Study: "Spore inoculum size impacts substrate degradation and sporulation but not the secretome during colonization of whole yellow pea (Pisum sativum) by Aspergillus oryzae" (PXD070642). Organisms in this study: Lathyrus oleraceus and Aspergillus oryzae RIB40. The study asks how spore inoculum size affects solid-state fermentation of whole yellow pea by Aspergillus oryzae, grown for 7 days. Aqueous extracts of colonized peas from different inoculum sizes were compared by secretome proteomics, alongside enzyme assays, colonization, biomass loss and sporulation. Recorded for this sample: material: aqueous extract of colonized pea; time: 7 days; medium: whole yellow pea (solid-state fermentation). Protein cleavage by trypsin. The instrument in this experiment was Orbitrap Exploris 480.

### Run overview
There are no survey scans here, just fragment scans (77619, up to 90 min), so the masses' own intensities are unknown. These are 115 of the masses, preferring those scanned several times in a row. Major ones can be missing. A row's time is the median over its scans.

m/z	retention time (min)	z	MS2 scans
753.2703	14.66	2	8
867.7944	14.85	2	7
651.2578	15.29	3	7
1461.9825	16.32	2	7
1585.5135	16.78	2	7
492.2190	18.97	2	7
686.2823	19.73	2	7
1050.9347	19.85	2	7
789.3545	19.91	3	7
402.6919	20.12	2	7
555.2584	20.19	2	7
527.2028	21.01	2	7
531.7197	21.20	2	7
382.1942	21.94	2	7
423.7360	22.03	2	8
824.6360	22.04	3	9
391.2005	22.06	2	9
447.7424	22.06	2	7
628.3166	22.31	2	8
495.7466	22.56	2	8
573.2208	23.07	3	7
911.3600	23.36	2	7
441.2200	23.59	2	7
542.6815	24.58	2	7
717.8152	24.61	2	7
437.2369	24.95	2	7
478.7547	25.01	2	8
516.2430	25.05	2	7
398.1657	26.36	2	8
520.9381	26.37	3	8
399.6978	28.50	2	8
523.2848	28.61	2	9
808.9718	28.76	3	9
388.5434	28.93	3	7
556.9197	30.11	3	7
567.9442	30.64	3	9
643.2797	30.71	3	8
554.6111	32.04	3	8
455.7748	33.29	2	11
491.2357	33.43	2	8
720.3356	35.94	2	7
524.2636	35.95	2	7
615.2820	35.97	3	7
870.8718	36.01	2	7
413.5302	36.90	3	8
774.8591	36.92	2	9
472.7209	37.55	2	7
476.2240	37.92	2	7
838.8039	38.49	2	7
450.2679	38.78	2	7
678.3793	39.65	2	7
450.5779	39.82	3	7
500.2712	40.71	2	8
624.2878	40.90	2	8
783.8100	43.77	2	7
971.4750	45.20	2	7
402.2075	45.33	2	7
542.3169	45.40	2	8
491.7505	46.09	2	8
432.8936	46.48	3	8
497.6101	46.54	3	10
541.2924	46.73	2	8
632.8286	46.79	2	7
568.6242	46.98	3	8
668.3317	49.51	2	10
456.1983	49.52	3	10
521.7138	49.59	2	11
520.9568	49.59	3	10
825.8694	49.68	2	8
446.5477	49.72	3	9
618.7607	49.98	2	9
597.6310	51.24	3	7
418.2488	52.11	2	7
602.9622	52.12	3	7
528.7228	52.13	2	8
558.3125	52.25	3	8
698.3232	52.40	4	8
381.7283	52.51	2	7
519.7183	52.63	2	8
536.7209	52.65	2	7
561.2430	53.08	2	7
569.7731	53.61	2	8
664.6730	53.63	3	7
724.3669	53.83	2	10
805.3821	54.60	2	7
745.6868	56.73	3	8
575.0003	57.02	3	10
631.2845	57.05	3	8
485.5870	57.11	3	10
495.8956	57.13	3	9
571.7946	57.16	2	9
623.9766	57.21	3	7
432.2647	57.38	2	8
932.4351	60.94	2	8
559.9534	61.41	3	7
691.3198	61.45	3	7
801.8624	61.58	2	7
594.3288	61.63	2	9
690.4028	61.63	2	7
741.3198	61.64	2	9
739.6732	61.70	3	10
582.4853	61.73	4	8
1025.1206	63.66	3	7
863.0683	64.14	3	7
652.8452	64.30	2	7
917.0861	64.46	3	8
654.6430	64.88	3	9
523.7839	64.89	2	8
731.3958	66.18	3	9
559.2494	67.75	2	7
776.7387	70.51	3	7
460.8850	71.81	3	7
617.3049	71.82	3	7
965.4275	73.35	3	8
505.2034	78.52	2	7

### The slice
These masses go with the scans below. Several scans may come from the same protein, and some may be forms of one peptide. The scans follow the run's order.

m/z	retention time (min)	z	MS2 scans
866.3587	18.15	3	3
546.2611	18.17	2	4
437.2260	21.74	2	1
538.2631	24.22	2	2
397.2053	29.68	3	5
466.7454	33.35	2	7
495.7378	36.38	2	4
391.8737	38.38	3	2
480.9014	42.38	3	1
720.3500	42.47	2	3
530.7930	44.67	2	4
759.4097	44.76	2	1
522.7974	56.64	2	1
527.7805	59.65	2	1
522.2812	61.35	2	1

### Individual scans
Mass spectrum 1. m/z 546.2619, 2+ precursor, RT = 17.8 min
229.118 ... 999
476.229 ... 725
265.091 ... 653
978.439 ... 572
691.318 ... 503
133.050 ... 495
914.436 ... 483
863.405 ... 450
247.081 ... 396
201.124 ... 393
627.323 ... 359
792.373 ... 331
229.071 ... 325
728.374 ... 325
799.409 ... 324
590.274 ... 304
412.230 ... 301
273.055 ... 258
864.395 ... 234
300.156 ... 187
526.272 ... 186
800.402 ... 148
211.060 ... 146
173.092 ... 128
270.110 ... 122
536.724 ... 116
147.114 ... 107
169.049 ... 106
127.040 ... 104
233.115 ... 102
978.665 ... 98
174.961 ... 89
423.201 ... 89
Peptide candidates:
* IDATTNPGM[+15.9949]R (high, 98%)
From: DNA, SC102 (AO090102000564, Q2UA33)
Ions assigned: 476.229 is y4, 590.274 is y5 +N, 691.318 is y6 +T, 792.373 is y7 +T, 863.405 is y8 +A, 978.439 is y9 +D, 229.118 is b2 +ID, 300.156 is b3 +A, 412.230 is y4-CH4SO, 526.272 is y5-CH4SO, 627.323 is y6-CH4SO, 728.374 is y7-CH4SO, 799.409 is y8-CH4SO, 423.201 is y8-H2O^2+, 914.436 is y9-CH4SO, 201.124 is a2, 173.092 is int(AT)

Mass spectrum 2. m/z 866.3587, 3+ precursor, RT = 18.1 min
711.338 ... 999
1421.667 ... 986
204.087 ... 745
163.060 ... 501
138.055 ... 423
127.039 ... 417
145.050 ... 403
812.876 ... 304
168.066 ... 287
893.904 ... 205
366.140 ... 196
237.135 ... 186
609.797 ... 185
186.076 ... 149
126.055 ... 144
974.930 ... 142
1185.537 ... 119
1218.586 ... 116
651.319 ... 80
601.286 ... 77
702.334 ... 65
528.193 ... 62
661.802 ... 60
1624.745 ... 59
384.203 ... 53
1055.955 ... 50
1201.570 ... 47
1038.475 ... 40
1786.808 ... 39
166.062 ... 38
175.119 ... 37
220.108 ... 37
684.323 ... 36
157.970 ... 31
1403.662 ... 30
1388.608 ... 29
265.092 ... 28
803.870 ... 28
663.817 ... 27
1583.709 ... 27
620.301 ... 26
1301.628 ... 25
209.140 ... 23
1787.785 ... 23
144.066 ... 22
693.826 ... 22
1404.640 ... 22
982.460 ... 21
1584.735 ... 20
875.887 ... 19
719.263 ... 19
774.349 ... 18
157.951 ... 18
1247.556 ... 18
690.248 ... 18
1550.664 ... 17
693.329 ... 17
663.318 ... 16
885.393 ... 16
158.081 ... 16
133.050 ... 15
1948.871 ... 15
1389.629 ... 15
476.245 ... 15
Peptide candidates:
* VHFTN[+1378.4757]GSSVDR (fairly high, 90%)
From: DNA, SC102 (AO090102000564, Q2UA33)
Ions assigned: 175.119 is y1 +R, 476.245 is y4 +SVD, 620.301 is y6 +GS, 982.460 is y9 +FTN, 237.135 is b2 +VH, 384.203 is b3 +F, 209.140 is a2, 138.055 is ox HexNAc fragment, 144.066 is ox HexNAc fragment, 168.066 is ox HexNAc-2H2O, 186.076 is ox HexNAc-H2O, 204.087 is ox HexNAc, 366.140 is ox HexHexNAc, 528.193 is ox Hex2HexNAc, 609.797 is Y0^2+, 711.338 is Y1^2+, 812.876 is Y2^2+, 893.904 is Y3^2+, 974.930 is Y4^2+, 1055.955 is Y5^2+, 1218.586 is Y0, 1421.667 is Y1, 1624.745 is Y2, 1786.808 is Y3

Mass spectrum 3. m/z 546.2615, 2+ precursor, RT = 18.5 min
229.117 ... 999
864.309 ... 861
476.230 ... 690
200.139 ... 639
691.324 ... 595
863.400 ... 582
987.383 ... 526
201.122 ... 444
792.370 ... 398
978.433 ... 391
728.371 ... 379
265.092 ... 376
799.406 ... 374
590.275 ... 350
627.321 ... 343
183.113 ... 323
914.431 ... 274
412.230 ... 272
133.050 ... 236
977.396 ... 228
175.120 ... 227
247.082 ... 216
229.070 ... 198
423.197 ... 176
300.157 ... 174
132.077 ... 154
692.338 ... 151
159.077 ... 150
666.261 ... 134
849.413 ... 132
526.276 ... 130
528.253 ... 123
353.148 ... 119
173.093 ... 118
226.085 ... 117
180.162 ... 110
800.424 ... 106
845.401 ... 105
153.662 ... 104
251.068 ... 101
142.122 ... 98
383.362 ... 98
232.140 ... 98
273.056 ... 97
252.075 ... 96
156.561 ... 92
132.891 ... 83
Same precursor as scan 1. Shared peaks include that scan's b2, b3, y4, y5, y6, y7, y8 and y9.
Peptide candidates:
* IDATTNPGM[+15.9949]R (high, 98%)
From: DNA, SC102 (AO090102000564, Q2UA33)
Ions assigned: 175.120 is y1 +R, 476.230 is y4 +PGM[+15.9949], 590.275 is y5 +N, 691.324 is y6 +T, 792.370 is y7 +T, 863.400 is y8 +A, 978.433 is y9 +D, 229.117 is b2 +ID, 300.157 is b3 +A, 412.230 is y4-CH4SO, 526.276 is y5-CH4SO, 627.321 is y6-CH4SO, 728.371 is y7-CH4SO, 799.406 is y8-CH4SO, 845.401 is y8-H2O, 423.197 is y8-H2O^2+, 914.431 is y9-CH4SO, 201.122 is a2, 173.093 is int(AT)

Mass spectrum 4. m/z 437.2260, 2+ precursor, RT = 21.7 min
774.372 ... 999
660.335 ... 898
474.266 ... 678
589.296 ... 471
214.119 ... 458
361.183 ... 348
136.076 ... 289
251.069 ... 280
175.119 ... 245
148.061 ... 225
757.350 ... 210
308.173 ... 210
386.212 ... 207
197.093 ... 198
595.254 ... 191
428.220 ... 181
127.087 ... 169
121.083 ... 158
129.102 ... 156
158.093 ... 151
Peptide candidates:
* VNADLGER (high, 99%)
From: DNA, SC003 (AO090003000380, Q2ULK1)
Ions assigned: 175.119 is y1 +R, 361.183 is y3 +GE, 474.266 is y4 +L, 589.296 is y5 +D, 660.335 is y6 +A, 774.372 is y7 +N, 214.119 is b2 +VN, 158.093 is y1-NH3, 757.350 is y7-NH3, 197.093 is b2-NH3, 428.220 is parent-H2O^2+

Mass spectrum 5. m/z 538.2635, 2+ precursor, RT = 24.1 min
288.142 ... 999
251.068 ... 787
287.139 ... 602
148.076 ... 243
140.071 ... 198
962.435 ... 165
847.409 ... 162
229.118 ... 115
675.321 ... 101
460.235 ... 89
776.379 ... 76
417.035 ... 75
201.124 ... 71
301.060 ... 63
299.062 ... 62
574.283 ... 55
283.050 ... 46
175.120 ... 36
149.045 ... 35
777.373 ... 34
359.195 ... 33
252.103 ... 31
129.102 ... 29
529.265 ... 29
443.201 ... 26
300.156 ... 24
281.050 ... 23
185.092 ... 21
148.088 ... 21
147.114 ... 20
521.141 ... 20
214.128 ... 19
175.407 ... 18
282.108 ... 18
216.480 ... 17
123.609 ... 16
Compared with scan 3, this peptide measures about 16.00 Da lighter. The peaks in common include scan 3's b2, b3 and y1. Moved by the same mass: that scan's y4 to 460.235, y5 to 574.283, y6 to 675.321, y7 to 776.379, y8 to 847.409.
Peptide candidates:
* IDATTNPGMR (high, 99%)
From: DNA, SC102 (AO090102000564, Q2UA33)
Ions assigned: 175.120 is y1 +R, 460.235 is y4 +PGM, 574.283 is y5 +N, 675.321 is y6 +T, 776.379 is y7 +T, 847.409 is y8 +A, 962.435 is y9 +D, 229.118 is b2 +ID, 300.156 is b3 +A, 443.201 is y4-NH3, 201.124 is a2, 529.265 is parent-H2O^2+

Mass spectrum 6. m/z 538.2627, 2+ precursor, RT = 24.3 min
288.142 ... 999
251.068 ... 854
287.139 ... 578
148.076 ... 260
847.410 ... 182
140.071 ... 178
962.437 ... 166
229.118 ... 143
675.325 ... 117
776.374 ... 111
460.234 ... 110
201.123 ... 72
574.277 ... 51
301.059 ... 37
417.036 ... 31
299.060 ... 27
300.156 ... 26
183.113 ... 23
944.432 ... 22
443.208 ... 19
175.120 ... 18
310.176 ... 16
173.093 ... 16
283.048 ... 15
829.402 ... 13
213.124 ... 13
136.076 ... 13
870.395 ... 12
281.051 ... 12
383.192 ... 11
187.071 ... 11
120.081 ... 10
The same precursor as scan 5 and at about the same time. Recurring here: that scan's b3, y1, y4, y5, y6, y7, y8 and y9.
Peptide candidates:
* IDATTNPGMR (high, 99%)
From: DNA, SC102 (AO090102000564, Q2UA33)
Ions assigned: 175.120 is y1 +R, 460.234 is y4 +PGM, 574.277 is y5 +N, 675.325 is y6 +T, 776.374 is y7 +T, 847.410 is y8 +A, 962.437 is y9 +D, 229.118 is b2 +ID, 300.156 is b3 +A, 443.208 is y4-NH3, 829.402 is y8-H2O, 944.432 is y9-H2O, 383.192 is b4-H2O, 201.123 is a2

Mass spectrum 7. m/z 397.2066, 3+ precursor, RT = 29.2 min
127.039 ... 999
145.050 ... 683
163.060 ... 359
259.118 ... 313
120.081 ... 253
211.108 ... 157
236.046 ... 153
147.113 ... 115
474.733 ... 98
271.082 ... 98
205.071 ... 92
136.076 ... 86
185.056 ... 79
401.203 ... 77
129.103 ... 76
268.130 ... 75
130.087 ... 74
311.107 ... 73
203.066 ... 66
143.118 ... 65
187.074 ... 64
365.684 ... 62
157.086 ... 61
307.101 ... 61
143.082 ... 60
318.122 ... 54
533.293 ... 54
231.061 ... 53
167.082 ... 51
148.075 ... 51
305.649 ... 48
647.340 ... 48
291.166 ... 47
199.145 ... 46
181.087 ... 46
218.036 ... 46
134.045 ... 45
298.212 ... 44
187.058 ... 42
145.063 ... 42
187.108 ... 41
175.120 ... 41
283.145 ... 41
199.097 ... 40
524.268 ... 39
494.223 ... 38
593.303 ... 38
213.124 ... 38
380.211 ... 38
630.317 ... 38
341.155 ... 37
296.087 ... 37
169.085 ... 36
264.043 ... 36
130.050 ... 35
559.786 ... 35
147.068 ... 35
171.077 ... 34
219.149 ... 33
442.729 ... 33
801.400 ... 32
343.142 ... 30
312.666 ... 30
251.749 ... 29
Peptide candidates:
* AAVFAHVEM[+15.9949]AK (high, 99%)
From: DNA, SC102 (AO090102000564, Q2UA33)
Ions assigned: 147.113 is y1 +K, 494.223 is y4 +EM[+15.9949]A, 593.303 is y5 +V, 365.684 is y6^2+ +H, 801.400 is y7 +A, 401.203 is y7^2+, 474.733 is y8^2+ +F, 524.268 is y9^2+ +V, 559.786 is y10^2+ +A, 143.082 is b2 +AA, 129.103 is y1-H2O, 130.087 is y1-NH3, 120.081 is immonium F

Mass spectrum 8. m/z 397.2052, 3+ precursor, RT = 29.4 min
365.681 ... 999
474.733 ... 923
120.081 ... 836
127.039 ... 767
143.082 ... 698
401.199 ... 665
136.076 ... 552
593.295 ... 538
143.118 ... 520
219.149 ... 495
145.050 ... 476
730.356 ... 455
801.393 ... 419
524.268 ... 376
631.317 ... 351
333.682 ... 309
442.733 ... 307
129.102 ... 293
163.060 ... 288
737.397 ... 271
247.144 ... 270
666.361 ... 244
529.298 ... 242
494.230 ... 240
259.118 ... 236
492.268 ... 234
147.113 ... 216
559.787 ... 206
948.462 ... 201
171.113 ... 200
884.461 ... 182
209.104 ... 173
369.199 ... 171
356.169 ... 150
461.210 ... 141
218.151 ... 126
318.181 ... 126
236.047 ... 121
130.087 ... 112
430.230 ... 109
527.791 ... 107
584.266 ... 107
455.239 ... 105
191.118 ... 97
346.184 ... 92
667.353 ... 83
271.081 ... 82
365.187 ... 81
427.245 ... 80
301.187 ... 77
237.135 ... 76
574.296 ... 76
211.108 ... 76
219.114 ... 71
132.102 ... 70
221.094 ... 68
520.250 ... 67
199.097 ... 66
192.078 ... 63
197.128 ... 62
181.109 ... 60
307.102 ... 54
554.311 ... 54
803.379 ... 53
Same precursor as scan 7 and at about the same time. Shared peaks include scan 7's y4, y5, y6^2+, y7, y7^2+, y8^2+, y9^2+ and y10^2+.
Peptide candidates:
* AAVFAHVEM[+15.9949]AK (high, 99%)
From: DNA, SC102 (AO090102000564, Q2UA33)
Ions assigned: 147.113 is y1 +K, 218.151 is y2 +A, 365.187 is y3 +M[+15.9949], 494.230 is y4 +E, 593.295 is y5 +V, 730.356 is y6 +H, 365.681 is y6^2+, 801.393 is y7 +A, 401.199 is y7^2+, 948.462 is y8 +F, 474.733 is y8^2+, 524.268 is y9^2+ +V, 559.787 is y10^2+ +A, 143.082 is b2 +AA, 129.102 is y1-H2O, 130.087 is y1-NH3, 301.187 is y3-CH4SO, 430.230 is y4-CH4SO, 529.298 is y5-CH4SO, 666.361 is y6-CH4SO, 333.682 is y6-CH4SO^2+, 737.397 is y7-CH4SO, 369.199 is y7-CH4SO^2+, 884.461 is y8-CH4SO, 442.733 is y8-CH4SO^2+, 492.268 is y9-CH4SO^2+, 527.791 is y10-CH4SO^2+, 143.118 is int(AV-CO), 171.113 is int(AV), 181.109 is int(AH-CO), 191.118 is int(FA-CO), 209.104 is int(AH), 219.114 is int(FA), 219.149 is int(VF-CO), 237.135 is int(HV), 247.144 is int(VF), 318.181 is int(AVF), 356.169 is int(FAH), 455.239 is int(VFAH), 120.081 is immonium F

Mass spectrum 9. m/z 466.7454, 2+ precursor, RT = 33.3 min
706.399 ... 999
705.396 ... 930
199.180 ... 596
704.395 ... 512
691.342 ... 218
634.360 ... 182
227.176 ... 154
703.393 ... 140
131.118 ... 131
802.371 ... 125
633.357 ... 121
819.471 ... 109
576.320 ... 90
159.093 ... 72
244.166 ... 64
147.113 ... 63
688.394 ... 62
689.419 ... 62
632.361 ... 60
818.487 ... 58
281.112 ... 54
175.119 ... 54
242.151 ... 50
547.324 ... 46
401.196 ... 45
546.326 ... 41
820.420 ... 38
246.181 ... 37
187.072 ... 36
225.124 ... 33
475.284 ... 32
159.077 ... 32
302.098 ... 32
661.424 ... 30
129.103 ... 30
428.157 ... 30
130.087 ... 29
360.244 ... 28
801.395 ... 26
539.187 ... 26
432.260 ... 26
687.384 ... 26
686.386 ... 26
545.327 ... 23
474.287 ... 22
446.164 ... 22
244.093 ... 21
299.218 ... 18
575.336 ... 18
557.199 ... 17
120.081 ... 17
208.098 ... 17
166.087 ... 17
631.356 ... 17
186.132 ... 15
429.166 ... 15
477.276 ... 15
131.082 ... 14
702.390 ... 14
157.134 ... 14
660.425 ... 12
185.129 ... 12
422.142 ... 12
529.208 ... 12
Peptide candidates:
* IQDGSWVK (fairly high, 90%)
From: DNA, SC102 (AO090102000564, Q2UA33)
Ions assigned: 147.113 is y1 +K, 246.181 is y2 +V, 432.260 is y3 +W, 576.320 is y5 +GS, 691.342 is y6 +D, 242.151 is b2 +IQ, 129.103 is y1-H2O, 130.087 is y1-NH3, 801.395 is y7-H2O, 802.371 is y7-NH3, 401.196 is y7-H2O^2+, 225.124 is b2-NH3, 159.093 is immonium W

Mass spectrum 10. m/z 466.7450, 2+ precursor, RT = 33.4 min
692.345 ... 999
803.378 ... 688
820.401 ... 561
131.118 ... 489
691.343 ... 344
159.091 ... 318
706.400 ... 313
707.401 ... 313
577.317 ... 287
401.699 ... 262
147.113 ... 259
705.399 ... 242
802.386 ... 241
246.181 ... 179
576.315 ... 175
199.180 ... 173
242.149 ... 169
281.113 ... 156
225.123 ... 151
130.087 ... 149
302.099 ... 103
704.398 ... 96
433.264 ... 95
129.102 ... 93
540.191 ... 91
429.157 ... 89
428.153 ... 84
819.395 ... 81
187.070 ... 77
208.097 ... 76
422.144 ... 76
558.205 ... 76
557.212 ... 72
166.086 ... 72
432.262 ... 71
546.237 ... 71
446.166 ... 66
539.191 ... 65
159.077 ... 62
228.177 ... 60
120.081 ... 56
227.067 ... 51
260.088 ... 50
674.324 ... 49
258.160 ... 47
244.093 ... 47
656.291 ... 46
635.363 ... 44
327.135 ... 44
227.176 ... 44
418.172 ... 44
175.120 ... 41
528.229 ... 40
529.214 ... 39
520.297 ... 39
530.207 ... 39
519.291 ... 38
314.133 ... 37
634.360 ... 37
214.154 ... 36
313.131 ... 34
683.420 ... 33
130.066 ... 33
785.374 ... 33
Same precursor as scan 9 and at about the same time. The peaks in common include that scan's b2, y1, y2, y3, y5 and y6.
Peptide candidates:
* IQDGSWVK (high, 99%)
From: DNA, SC102 (AO090102000564, Q2UA33)
Ions assigned: 147.113 is y1 +K, 246.181 is y2 +V, 432.262 is y3 +W, 519.291 is y4 +S, 576.315 is y5 +G, 691.343 is y6 +D, 819.395 is y7 +Q, 242.149 is b2 +IQ, 129.102 is y1-H2O, 130.087 is y1-NH3, 674.324 is y6-NH3, 802.386 is y7-NH3, 225.123 is b2-NH3, 214.154 is a2, 260.088 is int(DGS), 446.166 is int(DGSW), 159.091 is immonium W

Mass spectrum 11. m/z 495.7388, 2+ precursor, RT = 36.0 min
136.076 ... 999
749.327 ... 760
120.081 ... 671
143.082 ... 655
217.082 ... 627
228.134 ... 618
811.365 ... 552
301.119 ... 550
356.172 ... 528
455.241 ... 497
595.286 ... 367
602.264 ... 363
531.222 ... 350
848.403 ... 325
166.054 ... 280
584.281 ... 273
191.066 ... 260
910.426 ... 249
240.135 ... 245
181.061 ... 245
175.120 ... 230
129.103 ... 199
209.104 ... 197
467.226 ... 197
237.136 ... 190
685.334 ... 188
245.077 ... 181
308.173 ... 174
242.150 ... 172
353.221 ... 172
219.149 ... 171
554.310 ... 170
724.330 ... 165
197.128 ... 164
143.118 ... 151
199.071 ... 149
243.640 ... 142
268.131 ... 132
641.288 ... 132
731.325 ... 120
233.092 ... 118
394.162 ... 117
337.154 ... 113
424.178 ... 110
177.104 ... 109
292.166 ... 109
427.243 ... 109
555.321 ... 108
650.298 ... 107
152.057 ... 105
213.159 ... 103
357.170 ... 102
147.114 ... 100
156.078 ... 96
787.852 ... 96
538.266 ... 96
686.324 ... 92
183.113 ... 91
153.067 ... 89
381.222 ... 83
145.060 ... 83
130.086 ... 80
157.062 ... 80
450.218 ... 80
Relative to scan 8, the neutral mass is about 199.13 Da lighter. Shared peaks include that scan's b2. Shifted by that mass: scan 8's y3 to 166.054 (y1 here), y5 to 394.162 (y3 here), y6 to 531.222 (y4 here), y7 to 602.264 (y5 here), y8 to 749.327 (y6 here).
Peptide candidates:
* AAVFAHVEM[+15.9949] (high, 99%)
From: DNA, SC102 (AO090102000564, Q2UA33)
Ions assigned: 166.054 is y1 +M[+15.9949], 394.162 is y3 +VE, 531.222 is y4 +H, 602.264 is y5 +A, 749.327 is y6 +F, 848.403 is y7 +V, 143.082 is b2 +AA, 242.150 is b3 +V, 467.226 is y4-CH4SO, 538.266 is y5-CH4SO, 685.334 is y6-CH4SO, 731.325 is y6-H2O, 308.173 is int(AHV), 356.172 is int(FAH), 455.241 is int(VFAH), 120.081 is immonium F

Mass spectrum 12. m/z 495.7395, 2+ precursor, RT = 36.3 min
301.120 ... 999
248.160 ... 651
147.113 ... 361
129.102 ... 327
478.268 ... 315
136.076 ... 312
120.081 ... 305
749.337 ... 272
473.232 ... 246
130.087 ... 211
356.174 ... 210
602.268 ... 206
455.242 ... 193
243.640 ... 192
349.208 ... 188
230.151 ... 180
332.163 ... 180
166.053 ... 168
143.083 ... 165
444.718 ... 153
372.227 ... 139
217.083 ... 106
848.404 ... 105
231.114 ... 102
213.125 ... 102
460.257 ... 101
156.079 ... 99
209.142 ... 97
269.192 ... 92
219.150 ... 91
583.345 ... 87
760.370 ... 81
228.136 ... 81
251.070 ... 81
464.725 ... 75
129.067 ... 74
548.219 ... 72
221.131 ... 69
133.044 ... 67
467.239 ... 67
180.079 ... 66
Same precursor as scan 11 and at about the same time. The peaks in common include that scan's b2, y1, y5, y6 and y7.
Peptide candidates:
* AAVFAHVEM[+15.9949] (high, 99%)
From: DNA, SC102 (AO090102000564, Q2UA33)
Ions assigned: 166.053 is y1 +M[+15.9949], 602.268 is y5, 749.337 is y6 +F, 848.404 is y7 +V, 143.083 is b2 +AA, 460.257 is b5 +VFA, 120.081 is immonium F

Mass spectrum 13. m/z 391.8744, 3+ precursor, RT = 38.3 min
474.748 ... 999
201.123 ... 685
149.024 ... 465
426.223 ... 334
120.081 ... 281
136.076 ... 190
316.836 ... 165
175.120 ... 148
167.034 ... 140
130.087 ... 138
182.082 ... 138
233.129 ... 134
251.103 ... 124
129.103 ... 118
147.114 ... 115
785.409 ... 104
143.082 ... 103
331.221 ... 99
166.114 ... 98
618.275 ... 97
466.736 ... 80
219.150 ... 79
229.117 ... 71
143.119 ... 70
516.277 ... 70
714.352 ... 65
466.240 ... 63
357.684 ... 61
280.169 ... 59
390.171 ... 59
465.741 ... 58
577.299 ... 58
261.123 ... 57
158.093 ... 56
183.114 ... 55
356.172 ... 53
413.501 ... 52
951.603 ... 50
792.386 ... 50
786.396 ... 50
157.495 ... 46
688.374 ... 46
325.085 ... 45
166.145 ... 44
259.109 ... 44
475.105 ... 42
Against scan 8, the neutral mass is about 15.99 Da lighter. The peaks in common include that scan's b2 and y1. Shifted by that mass, divided by the ion's charge: scan 8's y5 to 577.299, y6 to 714.352, y6^2+ to 357.684, y7 to 785.409, y8^2+ to 466.736.
Peptide candidates:
* AAVFAHVEMAK (high, 99%)
From: DNA, SC102 (AO090102000564, Q2UA33)
Ions assigned: 147.114 is y1 +K, 577.299 is y5, 714.352 is y6 +H, 357.684 is y6^2+, 785.409 is y7 +A, 466.736 is y8^2+ +F, 516.277 is y9^2+ +V, 143.082 is b2 +AA, 129.103 is y1-H2O, 130.087 is y1-NH3, 201.123 is y2-NH3, 356.172 is int(FAH), 120.081 is immonium F

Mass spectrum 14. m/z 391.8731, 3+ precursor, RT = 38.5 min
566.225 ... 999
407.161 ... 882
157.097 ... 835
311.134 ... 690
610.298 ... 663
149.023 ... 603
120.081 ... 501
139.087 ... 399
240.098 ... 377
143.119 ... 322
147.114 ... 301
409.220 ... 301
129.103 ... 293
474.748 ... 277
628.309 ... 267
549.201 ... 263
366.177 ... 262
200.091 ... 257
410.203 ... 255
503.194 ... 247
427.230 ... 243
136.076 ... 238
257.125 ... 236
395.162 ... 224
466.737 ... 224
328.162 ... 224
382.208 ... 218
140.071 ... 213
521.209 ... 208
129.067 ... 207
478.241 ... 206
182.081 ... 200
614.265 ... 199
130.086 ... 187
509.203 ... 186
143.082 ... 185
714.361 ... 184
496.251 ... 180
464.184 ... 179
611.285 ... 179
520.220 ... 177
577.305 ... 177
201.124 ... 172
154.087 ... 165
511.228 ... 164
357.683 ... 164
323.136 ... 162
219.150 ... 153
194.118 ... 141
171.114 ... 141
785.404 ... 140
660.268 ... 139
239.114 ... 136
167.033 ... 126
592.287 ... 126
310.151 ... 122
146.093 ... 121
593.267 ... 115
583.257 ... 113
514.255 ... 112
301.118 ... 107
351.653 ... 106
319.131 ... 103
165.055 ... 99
The same precursor as scan 13 and at about the same time. Recurring here: scan 13's b2, y1, y5, y6, y6^2+, y7 and y8^2+.
Peptide candidates:
* AAVFAHVEMAK (high, 99%)
From: DNA, SC102 (AO090102000564, Q2UA33)
Ions assigned: 147.114 is y1 +K, 478.241 is y4 +EMA, 577.305 is y5 +V, 714.361 is y6 +H, 357.683 is y6^2+, 785.404 is y7 +A, 466.737 is y8^2+ +F, 143.082 is b2 +AA, 514.255 is b10^2+, 129.103 is y1-H2O, 130.086 is y1-NH3, 201.124 is y2-NH3, 120.081 is immonium F

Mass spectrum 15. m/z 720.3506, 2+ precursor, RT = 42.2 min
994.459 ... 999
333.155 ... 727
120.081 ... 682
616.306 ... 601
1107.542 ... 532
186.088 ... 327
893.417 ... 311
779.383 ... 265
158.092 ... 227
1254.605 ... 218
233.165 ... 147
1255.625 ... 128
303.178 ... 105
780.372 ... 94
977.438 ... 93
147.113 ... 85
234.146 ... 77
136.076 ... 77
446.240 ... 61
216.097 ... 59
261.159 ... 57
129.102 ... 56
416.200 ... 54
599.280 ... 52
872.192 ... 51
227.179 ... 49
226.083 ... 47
Peptide candidates:
* NAFITNYPSEQR (high, 99%)
From: DNA, SC102 (AO090102000564, Q2UA33)
Ions assigned: 303.178 is y2 +QR, 616.306 is y5 +PSE, 893.417 is y7 +NY, 994.459 is y8 +T, 1107.542 is y9 +I, 1254.605 is y10 +F, 186.088 is b2 +NA, 333.155 is b3 +F, 446.240 is b4 +I, 599.280 is y5-NH3, 977.438 is y8-NH3, 158.092 is a2, 216.097 is int(TN), 233.165 is int(FI-CO), 261.159 is int(FI), 120.081 is immonium F, 136.076 is immonium Y

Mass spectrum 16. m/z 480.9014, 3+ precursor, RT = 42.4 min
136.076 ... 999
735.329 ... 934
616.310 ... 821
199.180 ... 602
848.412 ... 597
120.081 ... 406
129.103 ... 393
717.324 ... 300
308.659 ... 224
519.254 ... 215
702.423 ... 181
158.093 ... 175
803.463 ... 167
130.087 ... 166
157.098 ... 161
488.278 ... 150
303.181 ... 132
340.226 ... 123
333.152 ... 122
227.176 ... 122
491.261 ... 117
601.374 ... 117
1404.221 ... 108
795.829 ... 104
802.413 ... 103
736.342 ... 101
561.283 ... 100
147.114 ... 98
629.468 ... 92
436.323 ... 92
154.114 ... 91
Peptide candidates:
* NAFITNYPSEQR via the M+1 peak (medium, 80%)
From: DNA, SC102 (AO090102000564, Q2UA33), if the peptide is right
Ions assigned: 303.181 is y2 +QR, 519.254 is y4 +SE, 616.310 is y5 +P, 308.659 is y5^2+, 333.152 is b3 +NAF, 158.093 is a2, 120.081 is immonium F, 136.076 is immonium Y

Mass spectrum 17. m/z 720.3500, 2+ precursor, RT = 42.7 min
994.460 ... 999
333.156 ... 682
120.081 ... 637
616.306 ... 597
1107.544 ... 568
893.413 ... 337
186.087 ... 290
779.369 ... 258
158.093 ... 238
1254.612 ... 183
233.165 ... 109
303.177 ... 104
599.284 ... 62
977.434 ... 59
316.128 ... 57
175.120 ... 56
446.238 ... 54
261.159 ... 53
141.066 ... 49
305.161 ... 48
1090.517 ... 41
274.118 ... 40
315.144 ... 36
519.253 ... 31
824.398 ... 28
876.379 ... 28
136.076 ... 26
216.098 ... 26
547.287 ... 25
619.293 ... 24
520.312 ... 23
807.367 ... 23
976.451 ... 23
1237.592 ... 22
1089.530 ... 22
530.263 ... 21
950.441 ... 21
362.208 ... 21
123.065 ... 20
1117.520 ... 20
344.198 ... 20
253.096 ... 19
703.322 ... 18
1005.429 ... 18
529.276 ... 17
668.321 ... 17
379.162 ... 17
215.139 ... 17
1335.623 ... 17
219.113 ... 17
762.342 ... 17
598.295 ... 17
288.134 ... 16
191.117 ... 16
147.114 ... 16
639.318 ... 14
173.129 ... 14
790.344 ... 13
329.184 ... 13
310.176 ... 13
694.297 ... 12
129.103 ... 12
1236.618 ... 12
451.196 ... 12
The same precursor as scan 15 and at about the same time. Recurring here: that scan's b3, b4, y2, y5, y7, y8, y9 and y10.
Peptide candidates:
* NAFITNYPSEQR (high, 99%)
From: DNA, SC102 (AO090102000564, Q2UA33)
Ions assigned: 175.120 is y1 +R, 303.177 is y2 +Q, 519.253 is y4 +SE, 616.306 is y5 +P, 779.369 is y6 +Y, 893.413 is y7 +N, 994.460 is y8 +T, 1107.544 is y9 +I, 1254.612 is y10 +F, 186.087 is b2 +NA, 333.156 is b3 +F, 446.238 is b4 +I, 547.287 is b5 +T, 824.398 is b7 +NY, 598.295 is y5-H2O, 599.284 is y5-NH3, 762.342 is y6-NH3, 876.379 is y7-NH3, 976.451 is y8-H2O, 977.434 is y8-NH3, 1089.530 is y9-H2O, 1090.517 is y9-NH3, 1237.592 is y10-NH3, 619.293 is y10-NH3^2+, 315.144 is b3-H2O, 316.128 is b3-NH3, 529.276 is b5-H2O, 530.263 is b5-NH3, 807.367 is b7-NH3, 158.093 is a2, 305.161 is a3, 191.117 is int(AF-CO), 215.139 is int(IT), 216.098 is int(TN), 219.113 is int(AF), 233.165 is int(FI-CO), 261.159 is int(FI), 329.184 is int(ITN), 344.198 is int(FIT-H2O), 362.208 is int(FIT), 379.162 is int(TNY), 120.081 is immonium F, 136.076 is immonium Y

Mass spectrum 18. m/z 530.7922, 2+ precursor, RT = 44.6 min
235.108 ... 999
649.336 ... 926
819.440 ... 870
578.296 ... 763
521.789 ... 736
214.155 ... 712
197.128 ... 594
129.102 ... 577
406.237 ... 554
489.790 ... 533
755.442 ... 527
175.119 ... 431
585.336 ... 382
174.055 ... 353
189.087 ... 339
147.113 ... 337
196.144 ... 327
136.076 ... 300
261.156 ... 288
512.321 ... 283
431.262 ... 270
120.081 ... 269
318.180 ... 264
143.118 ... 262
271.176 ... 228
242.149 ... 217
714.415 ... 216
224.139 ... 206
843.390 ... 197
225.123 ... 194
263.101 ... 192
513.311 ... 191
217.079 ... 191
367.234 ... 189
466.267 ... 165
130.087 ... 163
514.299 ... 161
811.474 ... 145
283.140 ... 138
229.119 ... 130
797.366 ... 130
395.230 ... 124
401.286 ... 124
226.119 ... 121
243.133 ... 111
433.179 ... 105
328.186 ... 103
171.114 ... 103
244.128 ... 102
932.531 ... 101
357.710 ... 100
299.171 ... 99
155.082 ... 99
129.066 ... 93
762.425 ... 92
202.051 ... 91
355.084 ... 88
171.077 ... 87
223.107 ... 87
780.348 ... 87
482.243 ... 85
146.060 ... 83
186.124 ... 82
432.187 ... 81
Peptide candidates:
* QLGLAM[+15.9949]LGNK (high, 99%)
From: DNA, SC102 (AO090102000564, Q2UA33)
Ions assigned: 147.113 is y1 +K, 261.156 is y2 +N, 318.180 is y3 +G, 431.262 is y4 +L, 578.296 is y5 +M[+15.9949], 649.336 is y6 +A, 762.425 is y7 +L, 819.440 is y8 +G, 932.531 is y9 +L, 242.149 is b2 +QL, 299.171 is b3 +G, 129.102 is y1-H2O, 130.087 is y1-NH3, 244.128 is y2-NH3, 514.299 is y5-CH4SO, 585.336 is y6-CH4SO, 755.442 is y8-CH4SO, 224.139 is b2-H2O, 225.123 is b2-NH3, 395.230 is b4-NH3, 466.267 is b5-NH3, 214.155 is a2, 271.176 is a3, 521.789 is parent-H2O^2+

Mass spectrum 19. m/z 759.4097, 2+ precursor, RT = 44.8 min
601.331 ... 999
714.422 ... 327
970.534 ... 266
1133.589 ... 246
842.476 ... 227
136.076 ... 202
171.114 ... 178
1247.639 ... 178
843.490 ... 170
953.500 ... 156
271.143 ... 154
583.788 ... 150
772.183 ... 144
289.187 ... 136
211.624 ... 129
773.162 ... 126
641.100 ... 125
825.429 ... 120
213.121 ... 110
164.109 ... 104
Peptide candidates:
* LGVNYQQLPTNAAK via the M+1 peak (high, 99%)
From: DNA, SC003 (AO090003000380, Q2ULK1)
Ions assigned: 289.187 is y3 +AAK, 601.331 is y6 +PTN, 714.422 is y7 +L, 842.476 is y8 +Q, 970.534 is y9 +Q, 1133.589 is y10 +Y, 1247.639 is y11 +N, 171.114 is b2 +LG, 953.500 is y9-NH3, 271.143 is int(GVN), 136.076 is immonium Y

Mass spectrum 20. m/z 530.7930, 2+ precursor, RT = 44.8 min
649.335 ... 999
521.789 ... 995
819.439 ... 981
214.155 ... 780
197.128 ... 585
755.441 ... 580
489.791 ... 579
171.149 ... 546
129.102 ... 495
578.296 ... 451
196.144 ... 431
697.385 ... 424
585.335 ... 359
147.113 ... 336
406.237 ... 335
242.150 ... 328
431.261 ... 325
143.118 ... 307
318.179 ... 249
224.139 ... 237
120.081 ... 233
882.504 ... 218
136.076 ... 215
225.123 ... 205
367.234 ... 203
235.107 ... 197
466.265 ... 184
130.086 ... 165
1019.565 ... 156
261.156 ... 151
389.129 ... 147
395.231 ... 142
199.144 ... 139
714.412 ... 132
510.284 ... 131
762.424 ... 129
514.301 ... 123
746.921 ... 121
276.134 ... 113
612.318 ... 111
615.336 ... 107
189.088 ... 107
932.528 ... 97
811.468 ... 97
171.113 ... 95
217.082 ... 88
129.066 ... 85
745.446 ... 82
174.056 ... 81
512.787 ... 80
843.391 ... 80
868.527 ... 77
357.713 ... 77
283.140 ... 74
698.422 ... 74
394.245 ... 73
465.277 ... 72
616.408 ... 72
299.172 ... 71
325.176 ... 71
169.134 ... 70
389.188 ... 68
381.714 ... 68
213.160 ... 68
Same precursor as scan 18 and at about the same time. The peaks in common include that scan's y2, y3, y4, y5, y6, y7, y8 and y9.
Peptide candidates:
* QLGLAM[+15.9949]LGNK (high, 99%)
From: DNA, SC102 (AO090102000564, Q2UA33)
Ions assigned: 147.113 is y1 +K, 261.156 is y2 +N, 318.179 is y3 +G, 431.261 is y4 +L, 578.296 is y5 +M[+15.9949], 649.335 is y6 +A, 325.176 is y6^2+, 762.424 is y7 +L, 381.714 is y7^2+, 819.439 is y8 +G, 932.528 is y9 +L, 242.150 is b2 +QL, 299.172 is b3 +G, 129.102 is y1-H2O, 130.086 is y1-NH3, 514.301 is y5-CH4SO, 585.335 is y6-CH4SO, 698.422 is y7-CH4SO, 755.441 is y8-CH4SO, 868.527 is y9-CH4SO, 224.139 is b2-H2O, 225.123 is b2-NH3, 394.245 is b4-H2O, 395.231 is b4-NH3, 465.277 is b5-H2O, 466.265 is b5-NH3, 612.318 is b6-H2O, 214.155 is a2, 521.789 is parent-H2O^2+, 143.118 is int(LG-CO), 171.113 is int(LG), 389.188 is int(GLAM[+15.9949])

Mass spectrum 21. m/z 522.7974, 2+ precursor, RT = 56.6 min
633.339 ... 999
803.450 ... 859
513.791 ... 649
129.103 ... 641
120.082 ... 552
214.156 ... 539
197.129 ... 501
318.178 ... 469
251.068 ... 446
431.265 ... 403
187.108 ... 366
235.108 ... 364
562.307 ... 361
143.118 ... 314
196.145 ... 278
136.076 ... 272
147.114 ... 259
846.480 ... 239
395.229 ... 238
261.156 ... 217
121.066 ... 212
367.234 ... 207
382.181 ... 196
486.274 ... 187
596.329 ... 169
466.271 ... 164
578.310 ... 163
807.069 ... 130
Compared with scan 18, this peptide measures about 15.99 Da lighter. Recurring here: scan 18's y1, y2, y3 and y4. Moved by the same mass: that scan's y5 to 562.307, y6 to 633.339, y8 to 803.450.
Peptide candidates:
* QLGLAMLGNK (high, 99%)
From: DNA, SC102 (AO090102000564, Q2UA33)
Ions assigned: 147.114 is y1 +K, 261.156 is y2 +N, 318.178 is y3 +G, 431.265 is y4 +L, 562.307 is y5 +M, 633.339 is y6 +A, 803.450 is y8 +GL, 129.103 is y1-H2O, 395.229 is b4-NH3, 466.271 is b5-NH3, 596.329 is b6-H2O, 214.156 is a2, 513.791 is parent-H2O^2+

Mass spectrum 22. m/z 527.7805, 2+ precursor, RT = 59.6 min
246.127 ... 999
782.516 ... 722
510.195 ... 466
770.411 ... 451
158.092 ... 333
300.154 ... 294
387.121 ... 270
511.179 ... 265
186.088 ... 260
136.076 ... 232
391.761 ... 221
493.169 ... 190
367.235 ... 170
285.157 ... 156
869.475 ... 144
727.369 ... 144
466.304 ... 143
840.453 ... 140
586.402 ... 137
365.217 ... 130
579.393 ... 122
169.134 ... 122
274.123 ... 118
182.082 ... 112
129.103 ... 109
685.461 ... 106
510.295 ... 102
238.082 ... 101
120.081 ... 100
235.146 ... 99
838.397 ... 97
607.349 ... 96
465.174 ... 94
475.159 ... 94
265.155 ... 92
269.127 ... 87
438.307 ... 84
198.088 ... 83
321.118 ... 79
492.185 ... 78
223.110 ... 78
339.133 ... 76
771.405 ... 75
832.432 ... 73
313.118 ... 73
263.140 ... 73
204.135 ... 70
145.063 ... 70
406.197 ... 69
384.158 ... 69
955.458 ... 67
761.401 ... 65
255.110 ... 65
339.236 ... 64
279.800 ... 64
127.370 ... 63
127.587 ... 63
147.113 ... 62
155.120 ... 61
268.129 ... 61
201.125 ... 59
Peptide candidates:
* NAVYELFAK (high, 99%)
From: DNA, SC003 (AO090003000380, Q2ULK1)
Ions assigned: 147.113 is y1 +K, 365.217 is y3 +FA, 607.349 is y5 +EL, 770.411 is y6 +Y, 869.475 is y7 +V, 186.088 is b2 +NA, 285.157 is b3 +V, 129.103 is y1-H2O, 201.125 is y2-NH3, 268.129 is b3-NH3, 158.092 is a2, 406.197 is int(YEL), 120.081 is immonium F, 136.076 is immonium Y

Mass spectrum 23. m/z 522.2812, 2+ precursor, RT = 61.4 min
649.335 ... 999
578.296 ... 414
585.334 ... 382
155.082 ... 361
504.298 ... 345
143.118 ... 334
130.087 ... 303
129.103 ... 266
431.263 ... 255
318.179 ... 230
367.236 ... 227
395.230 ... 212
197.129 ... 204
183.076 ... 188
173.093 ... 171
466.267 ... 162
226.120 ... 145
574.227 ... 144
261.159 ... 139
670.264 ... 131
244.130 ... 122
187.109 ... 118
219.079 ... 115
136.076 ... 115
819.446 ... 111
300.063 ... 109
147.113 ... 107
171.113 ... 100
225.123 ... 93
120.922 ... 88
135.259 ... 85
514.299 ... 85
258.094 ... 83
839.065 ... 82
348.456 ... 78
Relative to scan 18, the neutral mass is about 17.02 Da lighter. Recurring here: scan 18's y1, y2, y3, y4, y5, y6 and y8. Shifted by that mass: that scan's b2 to 225.123.
Peptide candidates:
* [-17.0265]-QLGLAM[+15.9949]LGNK (high, 99%)
From: DNA, SC102 (AO090102000564, Q2UA33)
Ions assigned: 147.113 is y1 +K, 261.159 is y2 +N, 318.179 is y3 +G, 431.263 is y4 +L, 578.296 is y5 +M[+15.9949], 649.335 is y6 +A, 819.446 is y8 +GL, 225.123 is b2 +[-17.0265]-QL, 395.230 is b4 +GL, 466.267 is b5 +A, 129.103 is y1-H2O, 130.087 is y1-NH3, 244.130 is y2-NH3, 514.299 is y5-CH4SO, 585.334 is y6-CH4SO, 197.129 is a2, 367.236 is a4, 143.118 is int(LG-CO), 171.113 is int(LG), 219.079 is int(AM[+15.9949])

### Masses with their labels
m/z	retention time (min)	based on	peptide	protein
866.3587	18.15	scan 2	VHFTN[+1378.4757]GSSVDR	DNA, SC102 (Q2UA33)
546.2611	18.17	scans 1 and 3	IDATTNPGM[+15.9949]R	DNA, SC102 (Q2UA33)
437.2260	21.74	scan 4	VNADLGER	DNA, SC003 (Q2ULK1)
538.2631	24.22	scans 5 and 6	IDATTNPGMR	DNA, SC102 (Q2UA33)
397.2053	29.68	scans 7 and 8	AAVFAHVEM[+15.9949]AK	DNA, SC102 (Q2UA33)
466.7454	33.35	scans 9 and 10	IQDGSWVK	DNA, SC102 (Q2UA33)
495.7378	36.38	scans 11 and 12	AAVFAHVEM[+15.9949]	DNA, SC102 (Q2UA33)
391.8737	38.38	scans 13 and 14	AAVFAHVEMAK	DNA, SC102 (Q2UA33)
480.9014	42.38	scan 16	NAFITNYPSEQR via the M+1 peak (uncertain)	DNA, SC102 (Q2UA33), if the peptide is right
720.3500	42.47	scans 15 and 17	NAFITNYPSEQR	DNA, SC102 (Q2UA33)
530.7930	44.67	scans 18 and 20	QLGLAM[+15.9949]LGNK	DNA, SC102 (Q2UA33)
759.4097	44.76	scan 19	LGVNYQQLPTNAAK via the M+1 peak	DNA, SC003 (Q2ULK1)
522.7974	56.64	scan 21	QLGLAMLGNK	DNA, SC102 (Q2UA33)
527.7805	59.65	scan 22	NAVYELFAK	DNA, SC003 (Q2ULK1)
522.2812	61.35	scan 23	[-17.0265]-QLGLAM[+15.9949]LGNK	DNA, SC102 (Q2UA33)

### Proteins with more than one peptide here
- Scans 1, 2, 3, 5, 6, 7, 8, 9, 10, 11, 12, 13, 14, 15, 17, 18, 20, 21 and 23: 7 peptides of DNA, SC102 (AO090102000564, Q2UA33). These scans cover residues 242-249, 262-284, 290-309 and 339-349 of its 384 residues. Scan 16 may belong here too.
- Scans 4, 19 and 22: 3 peptides of DNA, SC003 (AO090003000380, Q2ULK1). These scans cover residues 372-385 and 495-511 of its 522 residues.